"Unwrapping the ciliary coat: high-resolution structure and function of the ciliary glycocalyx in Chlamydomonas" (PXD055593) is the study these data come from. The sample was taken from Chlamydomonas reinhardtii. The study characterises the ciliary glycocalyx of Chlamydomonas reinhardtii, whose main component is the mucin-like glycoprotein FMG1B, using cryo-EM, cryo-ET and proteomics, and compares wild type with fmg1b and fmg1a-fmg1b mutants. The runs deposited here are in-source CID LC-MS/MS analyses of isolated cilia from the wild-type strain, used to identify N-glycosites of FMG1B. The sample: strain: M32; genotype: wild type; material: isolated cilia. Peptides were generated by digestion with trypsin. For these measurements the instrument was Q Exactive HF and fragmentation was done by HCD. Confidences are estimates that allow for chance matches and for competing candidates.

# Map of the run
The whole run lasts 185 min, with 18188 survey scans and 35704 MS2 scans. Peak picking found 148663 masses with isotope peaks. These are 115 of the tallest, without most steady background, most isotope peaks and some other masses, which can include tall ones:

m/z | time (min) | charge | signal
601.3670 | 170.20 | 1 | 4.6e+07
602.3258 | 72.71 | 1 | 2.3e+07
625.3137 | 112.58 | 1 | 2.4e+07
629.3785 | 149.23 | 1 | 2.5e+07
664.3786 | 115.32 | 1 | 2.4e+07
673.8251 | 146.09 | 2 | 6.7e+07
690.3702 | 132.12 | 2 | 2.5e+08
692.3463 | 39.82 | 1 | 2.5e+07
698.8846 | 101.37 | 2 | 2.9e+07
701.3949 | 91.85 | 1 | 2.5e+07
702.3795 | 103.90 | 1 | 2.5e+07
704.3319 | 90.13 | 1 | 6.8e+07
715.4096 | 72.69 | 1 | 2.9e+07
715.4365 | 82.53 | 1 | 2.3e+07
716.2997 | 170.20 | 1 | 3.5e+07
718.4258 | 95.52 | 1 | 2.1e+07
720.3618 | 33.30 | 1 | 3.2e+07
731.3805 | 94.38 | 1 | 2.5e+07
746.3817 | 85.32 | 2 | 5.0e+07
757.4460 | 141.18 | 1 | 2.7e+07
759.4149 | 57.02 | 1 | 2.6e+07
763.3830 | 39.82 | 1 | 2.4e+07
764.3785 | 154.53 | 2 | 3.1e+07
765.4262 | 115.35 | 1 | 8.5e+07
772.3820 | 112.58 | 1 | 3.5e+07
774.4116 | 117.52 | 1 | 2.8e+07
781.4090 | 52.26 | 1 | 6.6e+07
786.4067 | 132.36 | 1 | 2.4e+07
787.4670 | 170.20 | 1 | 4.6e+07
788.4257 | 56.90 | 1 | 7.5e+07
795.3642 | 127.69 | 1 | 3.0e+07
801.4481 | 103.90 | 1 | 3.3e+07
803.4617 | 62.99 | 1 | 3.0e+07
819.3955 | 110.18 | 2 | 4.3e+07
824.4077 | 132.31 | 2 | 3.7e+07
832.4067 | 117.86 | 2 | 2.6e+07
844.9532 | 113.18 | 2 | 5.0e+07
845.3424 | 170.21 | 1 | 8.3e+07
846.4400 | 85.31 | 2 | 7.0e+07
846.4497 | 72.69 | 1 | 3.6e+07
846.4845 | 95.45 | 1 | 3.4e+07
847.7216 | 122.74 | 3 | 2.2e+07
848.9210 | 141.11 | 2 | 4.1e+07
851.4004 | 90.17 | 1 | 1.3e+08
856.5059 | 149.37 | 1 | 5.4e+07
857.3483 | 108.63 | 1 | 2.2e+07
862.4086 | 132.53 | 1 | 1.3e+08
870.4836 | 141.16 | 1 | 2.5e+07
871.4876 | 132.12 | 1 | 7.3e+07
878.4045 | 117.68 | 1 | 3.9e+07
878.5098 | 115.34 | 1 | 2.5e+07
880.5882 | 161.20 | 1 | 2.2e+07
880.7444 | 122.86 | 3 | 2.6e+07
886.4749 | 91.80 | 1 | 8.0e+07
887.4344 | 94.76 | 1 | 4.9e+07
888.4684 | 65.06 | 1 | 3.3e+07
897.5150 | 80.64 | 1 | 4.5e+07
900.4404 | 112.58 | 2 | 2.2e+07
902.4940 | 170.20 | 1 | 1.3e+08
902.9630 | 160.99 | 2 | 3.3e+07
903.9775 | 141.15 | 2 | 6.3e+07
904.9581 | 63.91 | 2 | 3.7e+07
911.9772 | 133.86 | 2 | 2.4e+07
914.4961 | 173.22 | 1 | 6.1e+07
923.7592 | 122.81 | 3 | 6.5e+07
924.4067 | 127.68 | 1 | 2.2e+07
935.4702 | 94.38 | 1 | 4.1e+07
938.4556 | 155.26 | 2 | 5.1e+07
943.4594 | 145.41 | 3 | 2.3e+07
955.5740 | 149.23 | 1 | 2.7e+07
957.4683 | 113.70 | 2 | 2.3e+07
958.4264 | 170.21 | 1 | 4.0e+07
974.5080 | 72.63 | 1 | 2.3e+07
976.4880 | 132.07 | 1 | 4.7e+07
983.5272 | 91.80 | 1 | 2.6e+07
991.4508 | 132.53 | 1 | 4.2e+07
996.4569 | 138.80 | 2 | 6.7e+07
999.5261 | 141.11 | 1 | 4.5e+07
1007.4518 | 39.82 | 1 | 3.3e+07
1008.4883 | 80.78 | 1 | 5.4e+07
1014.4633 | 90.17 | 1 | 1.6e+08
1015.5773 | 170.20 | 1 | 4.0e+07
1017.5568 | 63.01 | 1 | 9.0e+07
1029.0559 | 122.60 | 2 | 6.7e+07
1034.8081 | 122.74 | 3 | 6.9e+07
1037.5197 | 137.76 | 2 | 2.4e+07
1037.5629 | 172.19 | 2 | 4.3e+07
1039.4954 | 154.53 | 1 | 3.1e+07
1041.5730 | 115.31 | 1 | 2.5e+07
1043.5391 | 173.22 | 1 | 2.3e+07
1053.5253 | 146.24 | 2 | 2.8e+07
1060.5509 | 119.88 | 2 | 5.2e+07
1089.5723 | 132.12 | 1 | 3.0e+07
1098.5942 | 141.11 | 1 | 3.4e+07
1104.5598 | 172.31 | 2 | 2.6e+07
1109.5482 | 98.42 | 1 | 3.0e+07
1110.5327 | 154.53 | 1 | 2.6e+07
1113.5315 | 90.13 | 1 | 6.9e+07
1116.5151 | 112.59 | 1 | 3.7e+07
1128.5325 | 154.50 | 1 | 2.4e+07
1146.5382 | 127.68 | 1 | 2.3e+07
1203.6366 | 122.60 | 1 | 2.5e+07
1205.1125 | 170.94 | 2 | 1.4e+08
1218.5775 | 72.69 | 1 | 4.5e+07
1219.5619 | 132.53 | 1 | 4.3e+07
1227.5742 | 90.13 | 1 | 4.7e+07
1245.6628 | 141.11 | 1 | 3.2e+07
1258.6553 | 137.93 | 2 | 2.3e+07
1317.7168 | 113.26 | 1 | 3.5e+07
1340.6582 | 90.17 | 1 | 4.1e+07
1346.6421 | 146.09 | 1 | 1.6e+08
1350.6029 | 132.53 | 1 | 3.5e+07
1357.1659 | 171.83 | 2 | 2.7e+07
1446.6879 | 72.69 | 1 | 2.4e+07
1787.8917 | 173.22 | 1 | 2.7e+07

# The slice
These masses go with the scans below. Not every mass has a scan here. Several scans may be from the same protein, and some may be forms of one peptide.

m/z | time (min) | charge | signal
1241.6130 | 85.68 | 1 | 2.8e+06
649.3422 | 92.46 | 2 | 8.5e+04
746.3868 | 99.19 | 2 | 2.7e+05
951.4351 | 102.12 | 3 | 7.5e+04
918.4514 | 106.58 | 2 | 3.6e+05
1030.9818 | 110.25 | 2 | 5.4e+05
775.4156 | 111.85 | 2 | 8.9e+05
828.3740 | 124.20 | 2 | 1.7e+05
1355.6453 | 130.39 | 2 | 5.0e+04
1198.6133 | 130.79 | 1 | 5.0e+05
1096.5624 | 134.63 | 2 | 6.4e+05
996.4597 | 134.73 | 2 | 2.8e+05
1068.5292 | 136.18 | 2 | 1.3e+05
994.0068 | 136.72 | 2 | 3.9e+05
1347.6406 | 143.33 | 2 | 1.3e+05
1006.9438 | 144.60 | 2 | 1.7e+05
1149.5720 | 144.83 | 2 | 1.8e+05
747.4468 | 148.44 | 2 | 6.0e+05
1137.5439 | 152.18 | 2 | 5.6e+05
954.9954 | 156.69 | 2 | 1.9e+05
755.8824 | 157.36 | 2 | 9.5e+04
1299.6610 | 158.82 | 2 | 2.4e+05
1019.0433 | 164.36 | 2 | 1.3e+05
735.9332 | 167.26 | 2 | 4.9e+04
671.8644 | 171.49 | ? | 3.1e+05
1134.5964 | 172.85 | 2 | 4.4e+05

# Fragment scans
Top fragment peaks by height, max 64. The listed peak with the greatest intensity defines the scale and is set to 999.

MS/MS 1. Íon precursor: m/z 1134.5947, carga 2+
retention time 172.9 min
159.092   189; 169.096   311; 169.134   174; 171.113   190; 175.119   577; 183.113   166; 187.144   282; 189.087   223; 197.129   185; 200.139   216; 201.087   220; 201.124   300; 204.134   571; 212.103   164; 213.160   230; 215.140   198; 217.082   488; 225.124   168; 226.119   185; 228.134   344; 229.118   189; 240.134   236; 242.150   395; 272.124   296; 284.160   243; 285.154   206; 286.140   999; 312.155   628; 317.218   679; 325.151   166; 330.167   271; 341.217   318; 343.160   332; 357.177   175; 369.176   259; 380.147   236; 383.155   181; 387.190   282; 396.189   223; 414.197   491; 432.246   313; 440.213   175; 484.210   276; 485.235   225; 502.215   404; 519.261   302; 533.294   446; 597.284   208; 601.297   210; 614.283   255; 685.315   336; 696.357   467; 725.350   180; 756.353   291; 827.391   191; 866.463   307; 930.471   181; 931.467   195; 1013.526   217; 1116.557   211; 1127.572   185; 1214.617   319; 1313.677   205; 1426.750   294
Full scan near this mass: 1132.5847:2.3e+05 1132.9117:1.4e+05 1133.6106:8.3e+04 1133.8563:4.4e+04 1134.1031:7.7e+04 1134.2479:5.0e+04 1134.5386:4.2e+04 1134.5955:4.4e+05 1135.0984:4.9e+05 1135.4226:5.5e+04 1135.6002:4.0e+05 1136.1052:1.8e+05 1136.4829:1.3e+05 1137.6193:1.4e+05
Best match: DTIGDLQVLVSNFGLYTDLGK
ID confidence: firm, 99%
Source protein: Uncharacterized protein (CHLRE_09g392282v5, A0A2K3DE97)
Fragment annotation:
204.134  y2
317.218  y3
432.246  y4
533.294  y5
696.357  y6
866.463  y8
1013.526  y9
1127.572  y10
1214.617  y11
1313.677  y12
1426.750  y13
217.082  b2
330.167  b3
387.190  b4
502.215  b5
312.155  b3-18
369.176  b4-18
597.284  b6-18
725.350  b7-18
189.087  a2
286.140  internal-IGD
341.217  internal-LQV
357.177  internal-DLQ
380.147  internal-YTD
414.197  internal-GDLQ

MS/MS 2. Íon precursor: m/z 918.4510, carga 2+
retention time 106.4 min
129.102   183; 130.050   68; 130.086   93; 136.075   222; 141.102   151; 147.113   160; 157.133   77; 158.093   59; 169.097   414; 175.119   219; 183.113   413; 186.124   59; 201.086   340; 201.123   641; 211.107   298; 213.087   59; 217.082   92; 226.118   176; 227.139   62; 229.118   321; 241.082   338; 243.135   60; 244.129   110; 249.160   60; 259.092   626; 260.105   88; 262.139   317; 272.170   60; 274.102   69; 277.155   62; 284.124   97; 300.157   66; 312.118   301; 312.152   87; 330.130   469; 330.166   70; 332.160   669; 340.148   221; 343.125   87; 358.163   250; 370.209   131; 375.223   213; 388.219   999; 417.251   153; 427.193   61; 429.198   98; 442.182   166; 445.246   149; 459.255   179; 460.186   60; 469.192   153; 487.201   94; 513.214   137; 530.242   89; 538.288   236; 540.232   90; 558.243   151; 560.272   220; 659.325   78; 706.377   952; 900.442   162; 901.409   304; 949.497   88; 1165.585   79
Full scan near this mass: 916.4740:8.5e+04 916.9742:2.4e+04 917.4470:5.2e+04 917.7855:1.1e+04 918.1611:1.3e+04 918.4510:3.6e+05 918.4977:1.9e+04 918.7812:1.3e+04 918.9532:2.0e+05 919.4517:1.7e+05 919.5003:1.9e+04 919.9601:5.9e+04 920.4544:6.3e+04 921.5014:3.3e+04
Best match: EVEEAISEGSVPAYLDK
ID confidence: firm, 99%
Source protein: Uncharacterized protein (CHLRE_09g392282v5, A0A2K3DE97)
Fragment annotation:
147.113  y1
262.139  y2
375.223  y3
538.288  y4
706.377  y6
949.497  y9
1165.585  y11
229.118  b2
358.163  b3
487.201  b4
558.243  b5
129.102  y1-18
130.086  y1-17
244.129  y2-18
211.107  b2-18
340.148  b3-18
469.192  b4-18
540.232  b5-18
201.123  a2
330.166  a3
530.242  a5
274.102  internal-SEG
312.118  internal-EEA-18
330.130  internal-EEA
332.160  internal-PAY
429.198  internal-VEEA
445.246  internal-PAYL
560.272  internal-PAYLD
136.075  imm Y

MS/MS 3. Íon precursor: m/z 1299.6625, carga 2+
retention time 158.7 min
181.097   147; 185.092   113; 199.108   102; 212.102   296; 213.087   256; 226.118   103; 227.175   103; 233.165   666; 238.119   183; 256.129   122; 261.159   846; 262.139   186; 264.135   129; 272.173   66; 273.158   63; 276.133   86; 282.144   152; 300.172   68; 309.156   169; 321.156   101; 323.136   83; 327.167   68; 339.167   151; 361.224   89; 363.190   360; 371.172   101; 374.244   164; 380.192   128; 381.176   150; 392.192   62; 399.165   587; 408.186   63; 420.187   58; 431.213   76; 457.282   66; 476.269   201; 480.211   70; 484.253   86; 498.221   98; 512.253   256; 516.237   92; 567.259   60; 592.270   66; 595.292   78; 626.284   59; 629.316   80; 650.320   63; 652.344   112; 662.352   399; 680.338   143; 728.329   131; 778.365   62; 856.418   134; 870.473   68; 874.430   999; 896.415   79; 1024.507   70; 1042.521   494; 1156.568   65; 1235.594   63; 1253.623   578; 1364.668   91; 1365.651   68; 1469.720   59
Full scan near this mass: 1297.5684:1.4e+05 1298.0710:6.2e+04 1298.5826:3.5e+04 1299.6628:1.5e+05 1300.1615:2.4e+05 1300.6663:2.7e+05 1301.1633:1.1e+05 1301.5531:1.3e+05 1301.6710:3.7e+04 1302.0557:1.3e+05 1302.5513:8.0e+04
Best match: FLLAGPTTSELSQPNPAPDWLTDK
ID confidence: good, 90%
Source protein: Uncharacterized protein (CHLRE_09g392282v5, A0A2K3DE97)
Fragment annotation:
262.139  y2
363.190  y3
476.269  y4
662.352  y5
874.430  y7
1042.521  y9
1156.568  y10
1253.623  y11
261.159  b2
374.244  b3
856.418  y7-18
1024.507  y9-18
1235.594  y11-18
1364.668  y12-17
870.473  b9-18
233.165  a2
181.097  internal-PT-18
185.092  internal-PD-28
199.108  internal-PT
212.102  internal-PN
213.087  internal-PD
226.118  internal-QP
227.175  internal-LL
238.119  internal-GPT-18
256.129  internal-GPT
300.172  internal-WL
309.156  internal-PNP
327.167  internal-AGPT
380.192  internal-PNPA
381.176  internal-PAPD
399.165  internal-PDW
431.213  internal-TSEL
512.253  internal-PDWL
567.259  internal-PAPDW
592.270  internal-PNPAPD
629.316  internal-PTTSEL
680.338  internal-PAPDWL
728.329  internal-PDWLTD

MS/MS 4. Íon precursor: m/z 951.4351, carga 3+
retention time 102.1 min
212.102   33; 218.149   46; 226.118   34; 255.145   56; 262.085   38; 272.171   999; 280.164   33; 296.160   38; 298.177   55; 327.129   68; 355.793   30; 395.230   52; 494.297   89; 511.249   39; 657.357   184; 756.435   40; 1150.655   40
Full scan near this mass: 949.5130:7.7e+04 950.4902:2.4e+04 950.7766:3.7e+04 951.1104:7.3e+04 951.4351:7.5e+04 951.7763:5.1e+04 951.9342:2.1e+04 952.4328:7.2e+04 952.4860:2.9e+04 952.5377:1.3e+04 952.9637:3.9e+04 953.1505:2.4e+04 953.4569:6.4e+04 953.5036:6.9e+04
Best match: NDDVC[Carbamidomethyl]VDMVQASIAYGYEYLGNTPR with an M+2 precursor
ID confidence: tentative, 55%
Competing matches: something else (tentative, 45%)
Source protein: Uncharacterized protein (CHLRE_09g392282v5, A0A2K3DE97), if the peptide is right
Fragment annotation:
272.171  y2
657.357  y6
255.145  y2-17

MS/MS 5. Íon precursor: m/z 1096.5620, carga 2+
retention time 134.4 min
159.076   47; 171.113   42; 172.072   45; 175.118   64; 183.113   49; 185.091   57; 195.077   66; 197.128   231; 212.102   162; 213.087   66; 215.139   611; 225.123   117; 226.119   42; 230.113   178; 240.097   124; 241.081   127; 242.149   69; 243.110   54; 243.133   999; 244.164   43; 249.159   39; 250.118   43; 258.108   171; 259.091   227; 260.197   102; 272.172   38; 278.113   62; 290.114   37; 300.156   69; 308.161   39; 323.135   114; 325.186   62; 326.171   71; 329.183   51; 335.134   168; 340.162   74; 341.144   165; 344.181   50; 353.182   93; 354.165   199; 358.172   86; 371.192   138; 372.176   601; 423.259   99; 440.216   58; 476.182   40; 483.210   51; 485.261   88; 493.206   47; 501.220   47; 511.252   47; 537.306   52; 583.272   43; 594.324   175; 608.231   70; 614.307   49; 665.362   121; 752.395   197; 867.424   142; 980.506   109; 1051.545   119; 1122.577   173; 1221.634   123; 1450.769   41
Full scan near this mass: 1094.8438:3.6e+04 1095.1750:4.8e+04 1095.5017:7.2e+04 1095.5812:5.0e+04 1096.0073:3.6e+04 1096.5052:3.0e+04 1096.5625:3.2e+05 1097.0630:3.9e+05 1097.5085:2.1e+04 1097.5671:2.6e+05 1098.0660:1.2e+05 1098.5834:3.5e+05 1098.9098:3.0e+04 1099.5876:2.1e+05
Best match: LEELEQTQVAALDSAGNYLK
ID confidence: firm, 99%
Source protein: Uncharacterized protein (CHLRE_09g392282v5, A0A2K3DE97)
Fragment annotation:
260.197  y2
423.259  y3
537.306  y4
594.324  y5
665.362  y6
752.395  y7
867.424  y8
980.506  y9
1051.545  y10
1122.577  y11
1221.634  y12
1450.769  y14
243.133  b2
372.176  b3
485.261  b4
614.307  b5
225.123  b2-18
354.165  b3-18
215.139  a2
344.181  a3
159.076  internal-SA
171.113  internal-VA
172.072  internal-GN
212.102  internal-QT-18
230.113  internal-QT
240.097  internal-EQ-18
241.081  internal-EE-18
242.149  internal-VAA
243.110  internal-AGN
250.118  internal-NY-28
258.108  internal-EQ
259.091  internal-EE
278.113  internal-NY
300.156  internal-ALD
329.183  internal-TQV
335.134  internal-GNY
340.162  internal-QTQ-18
353.182  internal-LEQ-18
358.172  internal-QTQ
371.192  internal-LEQ
501.220  internal-EELE

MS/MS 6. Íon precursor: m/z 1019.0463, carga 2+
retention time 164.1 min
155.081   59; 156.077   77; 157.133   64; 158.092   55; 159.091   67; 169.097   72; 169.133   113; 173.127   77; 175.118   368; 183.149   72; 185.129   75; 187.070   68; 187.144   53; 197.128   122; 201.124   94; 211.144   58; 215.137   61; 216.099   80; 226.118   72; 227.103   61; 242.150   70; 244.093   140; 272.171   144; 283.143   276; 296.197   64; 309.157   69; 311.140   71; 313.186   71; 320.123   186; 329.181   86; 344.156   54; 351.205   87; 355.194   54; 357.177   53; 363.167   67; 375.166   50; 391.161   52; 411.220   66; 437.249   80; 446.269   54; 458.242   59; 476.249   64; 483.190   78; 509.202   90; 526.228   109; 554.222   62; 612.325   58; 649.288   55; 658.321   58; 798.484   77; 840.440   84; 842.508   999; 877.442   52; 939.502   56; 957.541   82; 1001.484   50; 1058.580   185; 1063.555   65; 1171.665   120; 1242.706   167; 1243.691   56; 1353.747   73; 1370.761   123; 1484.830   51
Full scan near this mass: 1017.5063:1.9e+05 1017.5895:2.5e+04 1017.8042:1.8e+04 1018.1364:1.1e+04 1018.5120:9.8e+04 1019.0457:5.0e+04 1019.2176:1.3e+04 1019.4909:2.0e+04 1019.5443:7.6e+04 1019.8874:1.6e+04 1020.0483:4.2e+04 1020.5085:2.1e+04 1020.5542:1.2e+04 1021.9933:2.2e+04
Best match: YFGDAIQALTDPVVTATVR
ID confidence: firm, 99%
Source protein: Uncharacterized protein (CHLRE_09g392282v5, A0A2K3DE97)
Fragment annotation:
175.118  y1
446.269  y4
842.508  y8
957.541  y9
1058.580  y10
1171.665  y11
1242.706  y12
1370.761  y13
311.140  b2
483.190  b4
554.222  b5
158.092  y1-17
1353.747  y13-17
649.288  b6-18
283.143  a2
526.228  a5
157.133  internal-AI-28
169.133  internal-PV-28
173.127  internal-VT-28
185.129  internal-AI
187.070  internal-DA
187.144  internal-LT-28
197.128  internal-PV
201.124  internal-VT
215.137  internal-LT
242.150  internal-IQ
244.093  internal-GDA
296.197  internal-PVV
313.186  internal-AIQ
320.123  internal-FGD
357.177  internal-GDAI
391.161  internal-FGDA
411.220  internal-DPVV

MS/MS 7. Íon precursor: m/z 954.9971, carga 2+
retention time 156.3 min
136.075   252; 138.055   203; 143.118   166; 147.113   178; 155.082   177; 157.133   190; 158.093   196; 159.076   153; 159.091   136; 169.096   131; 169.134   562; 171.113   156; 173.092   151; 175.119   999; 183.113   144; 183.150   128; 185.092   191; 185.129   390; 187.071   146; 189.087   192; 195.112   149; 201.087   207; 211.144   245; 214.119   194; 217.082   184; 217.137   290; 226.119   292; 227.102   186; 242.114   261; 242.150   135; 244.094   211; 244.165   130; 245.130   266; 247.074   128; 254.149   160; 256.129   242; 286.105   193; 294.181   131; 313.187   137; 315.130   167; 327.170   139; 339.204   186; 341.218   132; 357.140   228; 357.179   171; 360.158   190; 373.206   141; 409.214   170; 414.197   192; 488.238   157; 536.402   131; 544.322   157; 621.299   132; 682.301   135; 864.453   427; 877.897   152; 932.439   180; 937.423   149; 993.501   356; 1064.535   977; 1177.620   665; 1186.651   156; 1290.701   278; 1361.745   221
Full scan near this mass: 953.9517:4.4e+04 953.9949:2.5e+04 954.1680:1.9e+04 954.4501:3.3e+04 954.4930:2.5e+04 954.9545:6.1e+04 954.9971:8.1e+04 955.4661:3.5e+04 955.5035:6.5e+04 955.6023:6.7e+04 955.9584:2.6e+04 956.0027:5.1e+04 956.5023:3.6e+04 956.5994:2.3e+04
Best match: LMDTSALIAEVNIEYAR
ID confidence: firm, 99%
Source protein: Uncharacterized protein (CHLRE_09g392282v5, A0A2K3DE97)
Fragment annotation:
175.119  y1
409.214  y3
864.453  y7
993.501  y8
1064.535  y9
1177.620  y10
1290.701  y11
1361.745  y12
245.130  b2
360.158  b3
158.093  y1-17
217.137  a2
357.179  internal-NIE
373.206  internal-TSAL
414.197  internal-AEVN
136.075  imm Y

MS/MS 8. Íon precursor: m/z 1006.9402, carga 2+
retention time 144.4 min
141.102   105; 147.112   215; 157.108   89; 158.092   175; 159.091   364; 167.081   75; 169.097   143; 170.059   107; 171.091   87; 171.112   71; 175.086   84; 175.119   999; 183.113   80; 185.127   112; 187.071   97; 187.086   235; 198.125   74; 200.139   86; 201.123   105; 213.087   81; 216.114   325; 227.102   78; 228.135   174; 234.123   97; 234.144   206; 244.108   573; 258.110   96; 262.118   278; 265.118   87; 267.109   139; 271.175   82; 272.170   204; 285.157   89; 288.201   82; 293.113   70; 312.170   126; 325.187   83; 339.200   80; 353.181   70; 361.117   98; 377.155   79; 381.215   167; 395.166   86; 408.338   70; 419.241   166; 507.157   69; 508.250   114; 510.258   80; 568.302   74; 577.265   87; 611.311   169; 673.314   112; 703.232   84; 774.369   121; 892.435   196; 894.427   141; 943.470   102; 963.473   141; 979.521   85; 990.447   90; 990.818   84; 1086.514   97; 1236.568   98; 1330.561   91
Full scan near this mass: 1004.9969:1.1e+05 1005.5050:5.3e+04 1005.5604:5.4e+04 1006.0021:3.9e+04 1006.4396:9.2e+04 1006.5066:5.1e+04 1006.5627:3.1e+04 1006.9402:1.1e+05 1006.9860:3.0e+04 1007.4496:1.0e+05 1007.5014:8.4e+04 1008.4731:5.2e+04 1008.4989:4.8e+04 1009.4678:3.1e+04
Best match: GWFN[Deamidated]LGEASM[Oxidation]ETYEFSK
ID confidence: tentative, 60%
Competing matches: GWFNLGEASM[Oxidation]ETYEFSK with an M+1 precursor (speculative, 30%); something else (speculative, 10%)
A deamidated peptide is hard to tell from a heavier isotope of the unmodified one.
Source protein: Uncharacterized protein (CHLRE_09g392282v5, A0A2K3DE97)
Fragment annotation (best match):
147.112  y1
234.144  y2
381.215  y3
510.258  y4
673.314  y5
774.369  y6
244.108  b2
216.114  a2
258.110  internal-GEA
159.091  imm W

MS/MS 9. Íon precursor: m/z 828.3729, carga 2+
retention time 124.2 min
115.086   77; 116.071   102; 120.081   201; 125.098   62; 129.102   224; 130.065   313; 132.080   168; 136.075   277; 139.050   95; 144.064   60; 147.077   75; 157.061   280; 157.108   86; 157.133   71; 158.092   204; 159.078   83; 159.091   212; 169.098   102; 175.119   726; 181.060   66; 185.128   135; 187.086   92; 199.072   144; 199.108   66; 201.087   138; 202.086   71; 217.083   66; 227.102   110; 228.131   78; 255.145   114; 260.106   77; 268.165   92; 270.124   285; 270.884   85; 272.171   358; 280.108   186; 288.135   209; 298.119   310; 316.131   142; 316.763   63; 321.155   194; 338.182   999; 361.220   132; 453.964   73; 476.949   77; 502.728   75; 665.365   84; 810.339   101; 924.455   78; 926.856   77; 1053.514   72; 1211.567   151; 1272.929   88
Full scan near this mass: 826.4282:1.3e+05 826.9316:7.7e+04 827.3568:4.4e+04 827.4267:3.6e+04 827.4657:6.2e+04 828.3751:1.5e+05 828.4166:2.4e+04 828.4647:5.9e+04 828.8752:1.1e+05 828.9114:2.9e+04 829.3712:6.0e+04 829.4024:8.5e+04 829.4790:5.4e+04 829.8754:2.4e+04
Best match: EWESAEMQVLDYR
ID confidence: firm, 99%
Source protein: Uncharacterized protein (CHLRE_09g392282v5, A0A2K3DE97)
Fragment annotation:
175.119  y1
338.182  y2
665.365  y5
924.455  y7
1053.514  y8
1211.567  y10
316.131  b2
157.108  y1-18
158.092  y1-17
321.155  y2-17
298.119  b2-18
288.135  a2
159.078  internal-SA
199.072  internal-ES-18
201.087  internal-AE
217.083  internal-ES
260.106  internal-MQ
136.075  imm Y
159.091  imm W

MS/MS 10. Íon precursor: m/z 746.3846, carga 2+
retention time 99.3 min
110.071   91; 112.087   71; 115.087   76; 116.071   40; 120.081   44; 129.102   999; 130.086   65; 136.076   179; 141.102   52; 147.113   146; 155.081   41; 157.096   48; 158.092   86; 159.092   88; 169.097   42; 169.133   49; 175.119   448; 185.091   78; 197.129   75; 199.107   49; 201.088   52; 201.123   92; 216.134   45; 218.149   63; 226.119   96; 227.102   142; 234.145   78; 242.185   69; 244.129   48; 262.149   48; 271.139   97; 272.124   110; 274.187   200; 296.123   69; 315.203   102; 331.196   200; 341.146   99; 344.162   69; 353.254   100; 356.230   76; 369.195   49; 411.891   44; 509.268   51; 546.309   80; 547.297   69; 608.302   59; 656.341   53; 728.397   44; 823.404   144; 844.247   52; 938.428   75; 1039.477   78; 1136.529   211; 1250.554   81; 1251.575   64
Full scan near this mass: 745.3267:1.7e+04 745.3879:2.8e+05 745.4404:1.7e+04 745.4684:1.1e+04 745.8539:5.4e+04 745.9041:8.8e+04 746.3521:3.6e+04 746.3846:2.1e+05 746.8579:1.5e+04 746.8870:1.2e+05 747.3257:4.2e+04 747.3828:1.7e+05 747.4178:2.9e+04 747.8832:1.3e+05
Best match: IKNPTDFEWVSR
ID confidence: firm, 98%
Source protein: Uncharacterized protein (CHLRE_09g392282v5, A0A2K3DE97)
Fragment annotation:
175.119  y1
262.149  y2
547.297  y4
823.404  y6
938.428  y7
1039.477  y8
1136.529  y9
1250.554  y10
242.185  b2
356.230  b3
158.092  y1-17
112.087  imm R-17
120.081  imm F
159.092  imm W

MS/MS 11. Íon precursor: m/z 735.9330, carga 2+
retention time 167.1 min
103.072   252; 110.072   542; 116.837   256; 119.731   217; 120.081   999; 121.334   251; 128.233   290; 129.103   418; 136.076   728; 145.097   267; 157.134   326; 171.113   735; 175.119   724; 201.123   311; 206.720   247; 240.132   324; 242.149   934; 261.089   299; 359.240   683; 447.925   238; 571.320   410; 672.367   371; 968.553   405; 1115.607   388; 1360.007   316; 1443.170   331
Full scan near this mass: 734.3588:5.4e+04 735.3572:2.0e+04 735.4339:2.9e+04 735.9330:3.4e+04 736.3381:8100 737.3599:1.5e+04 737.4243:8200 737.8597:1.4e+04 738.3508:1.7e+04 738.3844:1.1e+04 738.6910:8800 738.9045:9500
Best match: LGAIFNALVPDALR with an M+1 precursor
ID confidence: firm, 99%
Source protein: Uncharacterized protein (CHLRE_09g392282v5, A0A2K3DE97)
Fragment annotation:
175.119  y1
359.240  y3
571.320  y5
968.553  y9
171.113  b2
242.149  b3
120.081  imm F

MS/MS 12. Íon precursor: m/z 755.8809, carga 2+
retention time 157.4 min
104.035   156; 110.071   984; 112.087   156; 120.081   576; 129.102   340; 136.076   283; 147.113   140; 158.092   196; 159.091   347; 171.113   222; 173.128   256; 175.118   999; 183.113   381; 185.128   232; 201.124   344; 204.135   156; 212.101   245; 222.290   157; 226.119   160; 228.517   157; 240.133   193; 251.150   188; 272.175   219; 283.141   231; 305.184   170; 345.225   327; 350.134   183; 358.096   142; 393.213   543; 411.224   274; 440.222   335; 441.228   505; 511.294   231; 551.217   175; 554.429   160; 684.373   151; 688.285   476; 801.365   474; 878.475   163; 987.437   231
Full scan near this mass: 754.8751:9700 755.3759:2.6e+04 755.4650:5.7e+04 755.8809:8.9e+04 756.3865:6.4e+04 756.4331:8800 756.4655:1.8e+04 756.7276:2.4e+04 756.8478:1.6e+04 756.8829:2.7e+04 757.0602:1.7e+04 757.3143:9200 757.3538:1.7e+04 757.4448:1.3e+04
Best match: [Gln->pyro-Glu]-QVLSLWLHEC[Carbamidomethyl]SR
ID confidence: firm, 99%
Source protein: Uncharacterized protein (CHLRE_09g392282v5, A0A2K3DE97)
Fragment annotation:
175.118  y1
551.217  y4
688.285  y5
801.365  y6
987.437  y7
411.224  b4
158.092  y1-17
393.213  b4-18
183.113  a2
173.128  internal-LS-28
201.124  internal-LS
251.150  internal-LH
110.071  imm H
112.087  imm R-17
159.091  imm W

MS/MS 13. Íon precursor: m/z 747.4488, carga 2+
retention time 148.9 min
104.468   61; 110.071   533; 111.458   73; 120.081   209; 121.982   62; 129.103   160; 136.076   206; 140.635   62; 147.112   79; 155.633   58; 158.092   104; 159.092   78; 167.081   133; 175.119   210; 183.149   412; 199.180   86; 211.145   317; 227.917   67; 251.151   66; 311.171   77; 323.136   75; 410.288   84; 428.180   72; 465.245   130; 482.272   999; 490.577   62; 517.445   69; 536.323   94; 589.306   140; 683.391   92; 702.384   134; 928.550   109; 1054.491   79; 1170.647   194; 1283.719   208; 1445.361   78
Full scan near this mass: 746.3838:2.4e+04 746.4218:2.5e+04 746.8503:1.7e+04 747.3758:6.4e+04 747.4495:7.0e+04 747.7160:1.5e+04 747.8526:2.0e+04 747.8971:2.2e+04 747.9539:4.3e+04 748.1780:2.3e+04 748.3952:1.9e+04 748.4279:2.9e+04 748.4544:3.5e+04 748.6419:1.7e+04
Best match: LPLGNALLLGVGGSGR
ID confidence: good, 90%
Source protein: Uncharacterized protein (CHLRE_09g392282v5, A0A2K3DE97)
Fragment annotation:
175.119  y1
589.306  y7
702.384  y8
928.550  y10
1170.647  y13
1283.719  y14
211.145  b2
158.092  y1-17
183.149  a2

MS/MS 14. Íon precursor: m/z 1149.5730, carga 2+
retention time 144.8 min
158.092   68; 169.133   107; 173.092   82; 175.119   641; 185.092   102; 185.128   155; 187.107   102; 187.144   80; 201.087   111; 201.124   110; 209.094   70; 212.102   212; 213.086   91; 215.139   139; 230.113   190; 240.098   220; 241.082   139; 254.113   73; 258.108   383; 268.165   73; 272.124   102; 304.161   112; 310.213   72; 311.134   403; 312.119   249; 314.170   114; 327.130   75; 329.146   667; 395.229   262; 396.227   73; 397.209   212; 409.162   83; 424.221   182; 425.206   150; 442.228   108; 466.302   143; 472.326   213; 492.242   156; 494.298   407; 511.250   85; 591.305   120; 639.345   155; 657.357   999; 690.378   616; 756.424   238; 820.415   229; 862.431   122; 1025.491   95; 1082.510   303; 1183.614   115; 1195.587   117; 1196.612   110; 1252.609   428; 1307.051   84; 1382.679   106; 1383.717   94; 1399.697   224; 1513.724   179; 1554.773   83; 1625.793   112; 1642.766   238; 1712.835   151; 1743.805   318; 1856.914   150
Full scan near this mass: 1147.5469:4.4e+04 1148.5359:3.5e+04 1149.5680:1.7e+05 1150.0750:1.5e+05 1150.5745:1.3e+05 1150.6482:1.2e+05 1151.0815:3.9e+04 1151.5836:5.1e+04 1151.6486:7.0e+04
Best match: QEALLTENFGLGYGDVVTSER
ID confidence: firm, 99%
Source protein: Uncharacterized protein (CHLRE_09g392282v5, A0A2K3DE97)
Fragment annotation:
175.119  y1
304.161  y2
492.242  y4
591.305  y5
690.378  y6
862.431  y8
1025.491  y9
1082.510  y10
1195.587  y11
1252.609  y12
1399.697  y13
1513.724  y14
1642.766  y15
1743.805  y16
1856.914  y17
258.108  b2
329.146  b3
442.228  b4
158.092  y1-17
240.098  b2-18
241.082  b2-17
311.134  b3-18
312.119  b3-17
424.221  b4-18
425.206  b4-17
230.113  a2
173.092  internal-EA-28
185.128  internal-AL
187.144  internal-LT-28
201.087  internal-EA
201.124  internal-VT
215.139  internal-LT
272.124  internal-GDV
314.170  internal-EAL

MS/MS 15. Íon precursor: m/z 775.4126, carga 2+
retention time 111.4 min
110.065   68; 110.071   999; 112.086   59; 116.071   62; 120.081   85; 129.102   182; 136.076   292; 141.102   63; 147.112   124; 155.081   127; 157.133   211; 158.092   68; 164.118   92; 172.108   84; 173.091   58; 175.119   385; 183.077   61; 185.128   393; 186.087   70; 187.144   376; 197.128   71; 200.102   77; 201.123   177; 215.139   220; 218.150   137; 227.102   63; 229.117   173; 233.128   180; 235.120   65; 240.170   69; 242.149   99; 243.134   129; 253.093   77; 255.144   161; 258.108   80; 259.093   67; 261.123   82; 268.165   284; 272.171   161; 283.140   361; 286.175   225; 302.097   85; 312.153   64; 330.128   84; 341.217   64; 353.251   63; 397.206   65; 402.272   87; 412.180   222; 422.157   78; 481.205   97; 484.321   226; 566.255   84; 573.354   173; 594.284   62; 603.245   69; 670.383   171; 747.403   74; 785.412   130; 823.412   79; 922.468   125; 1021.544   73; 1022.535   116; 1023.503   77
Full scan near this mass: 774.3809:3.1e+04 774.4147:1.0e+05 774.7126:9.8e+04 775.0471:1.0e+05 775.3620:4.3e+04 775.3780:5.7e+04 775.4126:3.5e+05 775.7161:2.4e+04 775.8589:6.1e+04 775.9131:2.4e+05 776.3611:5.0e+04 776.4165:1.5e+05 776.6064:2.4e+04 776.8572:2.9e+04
Best match: IATLEAQYEEALAK
ID confidence: firm, 99%
Source protein: Uncharacterized protein (CHLRE_09g392282v5, A0A2K3DE97)
Fragment annotation:
147.112  y1
218.150  y2
402.272  y4
823.412  y7
185.128  b2
286.175  b3
129.102  y1-18
201.123  y2-17
268.165  b3-18
157.133  a2
330.128  internal-EEA
422.157  internal-YEE
136.076  imm Y

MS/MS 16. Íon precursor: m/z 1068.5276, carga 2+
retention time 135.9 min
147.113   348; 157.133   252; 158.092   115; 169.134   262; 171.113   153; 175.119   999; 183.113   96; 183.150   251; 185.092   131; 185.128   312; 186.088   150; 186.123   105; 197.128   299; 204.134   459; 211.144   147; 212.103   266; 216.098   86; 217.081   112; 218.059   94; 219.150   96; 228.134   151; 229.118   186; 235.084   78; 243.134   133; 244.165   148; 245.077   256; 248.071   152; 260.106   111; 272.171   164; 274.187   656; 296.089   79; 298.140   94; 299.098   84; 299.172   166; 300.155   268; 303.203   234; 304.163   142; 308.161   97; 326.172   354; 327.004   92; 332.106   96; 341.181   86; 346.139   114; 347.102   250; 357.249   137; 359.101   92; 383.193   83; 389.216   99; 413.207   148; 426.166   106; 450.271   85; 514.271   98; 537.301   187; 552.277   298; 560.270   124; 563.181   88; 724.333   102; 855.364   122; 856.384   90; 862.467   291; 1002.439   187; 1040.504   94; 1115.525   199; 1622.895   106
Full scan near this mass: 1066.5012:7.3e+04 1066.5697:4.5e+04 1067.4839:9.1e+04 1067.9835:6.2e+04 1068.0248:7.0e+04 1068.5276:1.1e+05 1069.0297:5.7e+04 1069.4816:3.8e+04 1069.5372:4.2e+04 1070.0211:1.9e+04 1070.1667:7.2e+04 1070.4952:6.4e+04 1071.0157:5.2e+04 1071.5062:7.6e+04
Best match: ALDESC[Carbamidomethyl]GELGIQPVESFVGK with an M+1 precursor
ID confidence: good, 90%
Source protein: Uncharacterized protein (CHLRE_09g392282v5, A0A2K3DE97)
Fragment annotation:
147.113  y1
204.134  y2
303.203  y3
450.271  y4
537.301  y5
862.467  y8
185.128  b2
300.155  b3
186.123  y2-18
157.133  a2
299.172  internal-GIQ
304.163  internal-FVG
308.161  internal-PVE-18
326.172  internal-PVE
332.106  internal-DES
347.102  internal-C[Carbamidomethyl]GE
560.270  internal-PVESF

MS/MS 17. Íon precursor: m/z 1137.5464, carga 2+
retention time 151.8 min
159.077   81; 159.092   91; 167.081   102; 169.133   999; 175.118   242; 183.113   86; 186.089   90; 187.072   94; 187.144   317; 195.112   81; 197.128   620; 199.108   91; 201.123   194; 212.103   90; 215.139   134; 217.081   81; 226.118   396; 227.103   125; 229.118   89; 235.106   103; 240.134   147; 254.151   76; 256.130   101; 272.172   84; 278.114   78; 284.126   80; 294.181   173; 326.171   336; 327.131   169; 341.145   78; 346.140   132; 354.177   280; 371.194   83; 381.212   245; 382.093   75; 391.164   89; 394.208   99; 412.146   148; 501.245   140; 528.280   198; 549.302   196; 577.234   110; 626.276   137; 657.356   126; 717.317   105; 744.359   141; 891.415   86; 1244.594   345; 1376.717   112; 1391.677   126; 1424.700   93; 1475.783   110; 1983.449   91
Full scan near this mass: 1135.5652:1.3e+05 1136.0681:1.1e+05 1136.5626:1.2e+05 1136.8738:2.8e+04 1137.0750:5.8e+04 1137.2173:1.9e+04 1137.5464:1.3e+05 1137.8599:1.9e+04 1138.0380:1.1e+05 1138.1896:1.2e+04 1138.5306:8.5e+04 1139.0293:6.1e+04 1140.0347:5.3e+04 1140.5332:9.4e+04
Best match: GTVPVEGGADFPQQFSEFSFK
ID confidence: good, 90%
Source protein: Uncharacterized protein (CHLRE_09g392282v5, A0A2K3DE97)
Fragment annotation:
294.181  y2
381.212  y3
528.280  y4
744.359  y6
891.415  y7
1244.594  y10
1391.677  y11
159.077  b2
240.134  b3-18

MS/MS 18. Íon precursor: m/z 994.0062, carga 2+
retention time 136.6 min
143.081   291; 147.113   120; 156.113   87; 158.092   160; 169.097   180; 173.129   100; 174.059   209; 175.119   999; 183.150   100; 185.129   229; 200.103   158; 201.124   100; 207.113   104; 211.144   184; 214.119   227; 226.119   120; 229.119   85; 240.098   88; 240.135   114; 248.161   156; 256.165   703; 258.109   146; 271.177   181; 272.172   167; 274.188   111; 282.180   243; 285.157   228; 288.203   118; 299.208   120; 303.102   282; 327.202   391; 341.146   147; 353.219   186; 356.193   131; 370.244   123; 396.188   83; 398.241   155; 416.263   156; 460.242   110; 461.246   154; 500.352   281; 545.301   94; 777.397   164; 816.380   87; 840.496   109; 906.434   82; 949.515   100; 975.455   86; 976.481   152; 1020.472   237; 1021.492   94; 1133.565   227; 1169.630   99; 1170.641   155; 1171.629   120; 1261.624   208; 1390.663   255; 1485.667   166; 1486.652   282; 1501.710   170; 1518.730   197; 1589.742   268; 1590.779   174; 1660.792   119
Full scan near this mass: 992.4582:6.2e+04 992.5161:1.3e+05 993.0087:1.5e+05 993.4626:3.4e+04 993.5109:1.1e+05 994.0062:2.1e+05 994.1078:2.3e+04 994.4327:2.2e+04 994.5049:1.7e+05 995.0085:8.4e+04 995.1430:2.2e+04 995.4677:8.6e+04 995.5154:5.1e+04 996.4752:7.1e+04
Best match: AALAAAQEQLNETMEQLR
ID confidence: firm, 99%
Source protein: Uncharacterized protein (CHLRE_09g392282v5, A0A2K3DE97)
Fragment annotation:
175.119  y1
288.203  y2
416.263  y3
545.301  y4
777.397  y6
906.434  y7
1020.472  y8
1133.565  y9
1261.624  y10
1390.663  y11
1518.730  y12
1589.742  y13
1660.792  y14
143.081  b2
256.165  b3
327.202  b4
398.241  b5
158.092  y1-17
271.177  y2-17
1501.710  y12-17
949.515  b10-18
299.208  a4
370.244  a5
185.129  internal-AL
200.103  internal-AQ
214.119  internal-AAA
240.098  internal-QE-18
258.109  internal-QE
356.193  internal-QLN

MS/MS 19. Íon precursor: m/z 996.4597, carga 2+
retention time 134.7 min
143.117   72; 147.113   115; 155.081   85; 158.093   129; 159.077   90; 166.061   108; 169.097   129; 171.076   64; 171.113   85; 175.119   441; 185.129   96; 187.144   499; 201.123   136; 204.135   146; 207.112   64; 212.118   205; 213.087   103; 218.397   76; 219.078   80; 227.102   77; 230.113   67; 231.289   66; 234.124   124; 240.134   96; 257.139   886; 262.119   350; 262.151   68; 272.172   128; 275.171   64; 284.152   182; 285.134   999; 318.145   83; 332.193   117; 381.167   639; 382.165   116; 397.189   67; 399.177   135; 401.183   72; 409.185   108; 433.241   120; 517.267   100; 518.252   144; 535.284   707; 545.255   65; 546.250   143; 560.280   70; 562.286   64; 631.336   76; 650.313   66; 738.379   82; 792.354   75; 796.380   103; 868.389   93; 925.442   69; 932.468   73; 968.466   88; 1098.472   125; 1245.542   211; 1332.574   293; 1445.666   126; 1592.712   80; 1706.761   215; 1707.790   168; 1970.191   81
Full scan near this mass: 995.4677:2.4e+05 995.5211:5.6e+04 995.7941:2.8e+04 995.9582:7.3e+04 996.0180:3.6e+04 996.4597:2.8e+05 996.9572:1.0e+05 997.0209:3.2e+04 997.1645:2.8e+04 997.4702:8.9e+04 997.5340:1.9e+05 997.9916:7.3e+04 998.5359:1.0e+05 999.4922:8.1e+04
Best match: HFNFISFTEMSDSSVSR with an M+1 precursor
ID confidence: firm, 99%
Source protein: Uncharacterized protein (CHLRE_09g392282v5, A0A2K3DE97)
Fragment annotation:
175.119  y1
262.151  y2
535.284  y5
650.313  y6
868.389  y8
1098.472  y10
1245.542  y11
1332.574  y12
1445.666  y13
1592.712  y14
1706.761  y15
285.134  b2
399.177  b3
546.250  b4
158.093  y1-17
517.267  y5-18
518.252  y5-17
381.167  b3-18
257.139  a2
201.123  internal-IS
219.078  internal-MS
234.124  internal-FN-28
262.119  internal-FN
409.185  internal-FNF

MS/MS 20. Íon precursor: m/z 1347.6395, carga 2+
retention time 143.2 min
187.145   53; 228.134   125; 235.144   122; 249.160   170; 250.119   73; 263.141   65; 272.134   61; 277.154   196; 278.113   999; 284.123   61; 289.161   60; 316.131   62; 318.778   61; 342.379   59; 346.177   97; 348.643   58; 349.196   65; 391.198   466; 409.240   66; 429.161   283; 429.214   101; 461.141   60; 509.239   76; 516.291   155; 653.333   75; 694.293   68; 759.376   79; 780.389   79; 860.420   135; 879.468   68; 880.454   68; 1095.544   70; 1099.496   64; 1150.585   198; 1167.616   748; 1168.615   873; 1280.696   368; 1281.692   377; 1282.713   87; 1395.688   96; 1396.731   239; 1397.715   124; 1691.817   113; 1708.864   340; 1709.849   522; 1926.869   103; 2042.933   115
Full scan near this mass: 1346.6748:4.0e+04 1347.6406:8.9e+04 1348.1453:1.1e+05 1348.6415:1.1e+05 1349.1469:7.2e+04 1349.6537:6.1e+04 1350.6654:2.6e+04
Best match: YNLYVDSMPTDDIPPLTNEQVNR
ID confidence: good, 90%
Source protein: Uncharacterized protein (CHLRE_09g392282v5, A0A2K3DE97)
Fragment annotation:
289.161  y2
516.291  y4
759.376  y6
860.420  y7
1167.616  y10
1280.696  y11
1708.864  y15
278.113  b2
391.198  b3
653.333  b5
272.134  y2-17
1150.585  y10-17
1691.817  y15-17
250.119  a2
228.134  internal-NL
235.144  internal-YV-28
249.160  internal-LY-28
263.141  internal-YV
277.154  internal-LY
316.131  internal-SMP
429.161  internal-PTDD
1168.615  y10 13C
1281.692  y11 13C

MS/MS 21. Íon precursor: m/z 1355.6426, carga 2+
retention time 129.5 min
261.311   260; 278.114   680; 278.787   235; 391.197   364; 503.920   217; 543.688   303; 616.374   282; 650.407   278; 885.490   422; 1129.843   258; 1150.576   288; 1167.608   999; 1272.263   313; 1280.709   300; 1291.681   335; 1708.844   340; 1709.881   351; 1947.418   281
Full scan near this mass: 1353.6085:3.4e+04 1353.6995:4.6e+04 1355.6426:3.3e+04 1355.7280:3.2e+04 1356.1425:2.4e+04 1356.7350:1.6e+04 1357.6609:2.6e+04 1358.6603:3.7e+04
Against scan 20, the neutral mass is about 16.01 Da heavier. The peaks in common include that scan's b2, b3, y10, y11 and y15.
Best match: YNLYVDSM[Oxidation]PTDDIPPLTNEQVNR
ID confidence: tentative, 60%
Competing matches: something else (tentative, 40%)
Source protein: Uncharacterized protein (CHLRE_09g392282v5, A0A2K3DE97), if the peptide is right
Fragment annotation:
1167.608  y10
1280.709  y11
1708.844  y15
278.114  b2
391.197  b3
1150.576  y10-17

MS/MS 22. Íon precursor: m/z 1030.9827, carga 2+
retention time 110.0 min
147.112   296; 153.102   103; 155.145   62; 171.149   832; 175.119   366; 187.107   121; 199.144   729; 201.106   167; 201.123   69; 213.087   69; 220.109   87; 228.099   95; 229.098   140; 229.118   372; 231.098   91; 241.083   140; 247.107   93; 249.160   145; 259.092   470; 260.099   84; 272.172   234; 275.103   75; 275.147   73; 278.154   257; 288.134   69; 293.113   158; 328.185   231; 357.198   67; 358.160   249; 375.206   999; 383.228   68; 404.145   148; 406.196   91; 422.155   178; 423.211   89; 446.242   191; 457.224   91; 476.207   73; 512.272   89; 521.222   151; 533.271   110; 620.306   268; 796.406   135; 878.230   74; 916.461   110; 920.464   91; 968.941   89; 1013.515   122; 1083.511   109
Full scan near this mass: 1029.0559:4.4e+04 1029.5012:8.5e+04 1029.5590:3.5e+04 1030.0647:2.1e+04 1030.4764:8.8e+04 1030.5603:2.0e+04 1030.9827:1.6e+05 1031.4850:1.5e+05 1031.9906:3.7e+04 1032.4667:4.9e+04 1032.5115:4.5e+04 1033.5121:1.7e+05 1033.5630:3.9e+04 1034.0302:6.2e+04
Best match: VVEEYLEDYNSVSSAPMK with an M+1 precursor
ID confidence: firm, 99%
Source protein: Uncharacterized protein (CHLRE_09g392282v5, A0A2K3DE97)
Fragment annotation:
147.112  y1
278.154  y2
375.206  y3
446.242  y4
533.271  y5
620.306  y6
1083.511  y10
199.144  b2
328.185  b3
457.224  b4
171.149  a2
187.107  internal-SV
201.106  internal-PM-28
201.123  internal-VE-28
229.098  internal-PM
229.118  internal-VE
231.098  internal-EE-28
241.083  internal-EE-18
259.092  internal-EE
275.103  internal-EY-18
293.113  internal-EY
358.160  internal-VEE
404.145  internal-EEY-18
406.196  internal-EYL
422.155  internal-EEY
521.222  internal-VEEY

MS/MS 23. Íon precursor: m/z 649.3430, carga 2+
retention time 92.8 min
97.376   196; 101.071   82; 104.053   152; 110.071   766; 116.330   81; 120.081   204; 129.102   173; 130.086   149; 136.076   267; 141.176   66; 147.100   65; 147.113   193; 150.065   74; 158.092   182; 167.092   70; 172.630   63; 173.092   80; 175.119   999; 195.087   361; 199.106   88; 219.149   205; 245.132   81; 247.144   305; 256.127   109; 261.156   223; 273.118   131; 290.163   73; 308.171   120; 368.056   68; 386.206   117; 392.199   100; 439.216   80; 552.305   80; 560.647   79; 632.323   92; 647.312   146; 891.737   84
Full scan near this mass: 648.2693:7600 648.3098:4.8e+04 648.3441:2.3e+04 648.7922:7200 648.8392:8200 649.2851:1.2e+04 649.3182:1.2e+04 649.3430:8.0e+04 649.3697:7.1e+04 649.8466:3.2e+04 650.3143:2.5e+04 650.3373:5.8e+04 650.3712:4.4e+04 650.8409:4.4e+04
Best match: HGLMLVGPTMGGK
ID confidence: firm, 99%
Source protein: Uncharacterized protein (CHLRE_09g392282v5, A0A2K3DE97)
Fragment annotation:
147.113  y1
261.156  y3
392.199  y4
647.312  y7
195.087  b2
308.171  b3
439.216  b4
552.305  b5
129.102  y1-18
130.086  y1-17
290.163  b3-18
167.092  a2
256.127  internal-GPT
104.053  imm M
110.071  imm H

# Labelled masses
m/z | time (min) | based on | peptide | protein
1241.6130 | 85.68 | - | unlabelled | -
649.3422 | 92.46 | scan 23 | HGLMLVGPTMGGK | Uncharacterized protein (A0A2K3DE97)
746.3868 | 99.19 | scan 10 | IKNPTDFEWVSR | Uncharacterized protein (A0A2K3DE97)
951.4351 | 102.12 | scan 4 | NDDVC[Carbamidomethyl]VDMVQASIAYGYEYLGNTPR with an M+2 precursor (uncertain) | Uncharacterized protein (A0A2K3DE97), if the peptide is right
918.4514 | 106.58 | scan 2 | EVEEAISEGSVPAYLDK | Uncharacterized protein (A0A2K3DE97)
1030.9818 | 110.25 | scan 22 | VVEEYLEDYNSVSSAPMK with an M+1 precursor | Uncharacterized protein (A0A2K3DE97)
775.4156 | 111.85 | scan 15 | IATLEAQYEEALAK | Uncharacterized protein (A0A2K3DE97)
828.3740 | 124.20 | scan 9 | EWESAEMQVLDYR | Uncharacterized protein (A0A2K3DE97)
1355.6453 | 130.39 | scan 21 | YNLYVDSM[Oxidation]PTDDIPPLTNEQVNR (uncertain) | Uncharacterized protein (A0A2K3DE97), if the peptide is right
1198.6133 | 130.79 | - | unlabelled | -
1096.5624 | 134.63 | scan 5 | LEELEQTQVAALDSAGNYLK | Uncharacterized protein (A0A2K3DE97)
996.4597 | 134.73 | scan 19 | HFNFISFTEMSDSSVSR with an M+1 precursor | Uncharacterized protein (A0A2K3DE97)
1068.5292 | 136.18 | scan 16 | ALDESC[Carbamidomethyl]GELGIQPVESFVGK with an M+1 precursor | Uncharacterized protein (A0A2K3DE97)
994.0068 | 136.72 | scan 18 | AALAAAQEQLNETMEQLR | Uncharacterized protein (A0A2K3DE97)
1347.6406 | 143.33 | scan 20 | YNLYVDSMPTDDIPPLTNEQVNR | Uncharacterized protein (A0A2K3DE97)
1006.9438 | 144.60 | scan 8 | GWFN[Deamidated]LGEASM[Oxidation]ETYEFSK (uncertain) | Uncharacterized protein (A0A2K3DE97)
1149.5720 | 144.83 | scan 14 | QEALLTENFGLGYGDVVTSER | Uncharacterized protein (A0A2K3DE97)
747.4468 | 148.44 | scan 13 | LPLGNALLLGVGGSGR | Uncharacterized protein (A0A2K3DE97)
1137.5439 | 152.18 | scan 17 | GTVPVEGGADFPQQFSEFSFK | Uncharacterized protein (A0A2K3DE97)
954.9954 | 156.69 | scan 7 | LMDTSALIAEVNIEYAR | Uncharacterized protein (A0A2K3DE97)
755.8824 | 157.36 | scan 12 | [Gln->pyro-Glu]-QVLSLWLHEC[Carbamidomethyl]SR | Uncharacterized protein (A0A2K3DE97)
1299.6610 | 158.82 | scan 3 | FLLAGPTTSELSQPNPAPDWLTDK | Uncharacterized protein (A0A2K3DE97)
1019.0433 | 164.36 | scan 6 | YFGDAIQALTDPVVTATVR | Uncharacterized protein (A0A2K3DE97)
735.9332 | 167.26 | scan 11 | LGAIFNALVPDALR with an M+1 precursor | Uncharacterized protein (A0A2K3DE97)
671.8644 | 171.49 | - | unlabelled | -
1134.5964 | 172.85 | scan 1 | DTIGDLQVLVSNFGLYTDLGK | Uncharacterized protein (A0A2K3DE97)

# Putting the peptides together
- Scans 1, 2, 3, 5, 6, 7, 8, 9, 10, 11, 12, 13, 14, 15, 16, 17, 18, 19, 20, 22 and 23: 21 peptides of Uncharacterized protein (CHLRE_09g392282v5, A0A2K3DE97). These scans cover residues 244-266, 281-297, 373-393, 431-450, 471-487, 853-873, 1073-1085, 1353-1369, 1415-1426, 1729-1748, 1760-1772, 1939-1952, 2256-2272, 2285-2303, 2348-2359, 2378-2398, 2426-2443, 2463-2478, 2945-2962, 2975-2988 and 3434-3457 of its 4165 residues. Scans 4 and 21 may belong here too.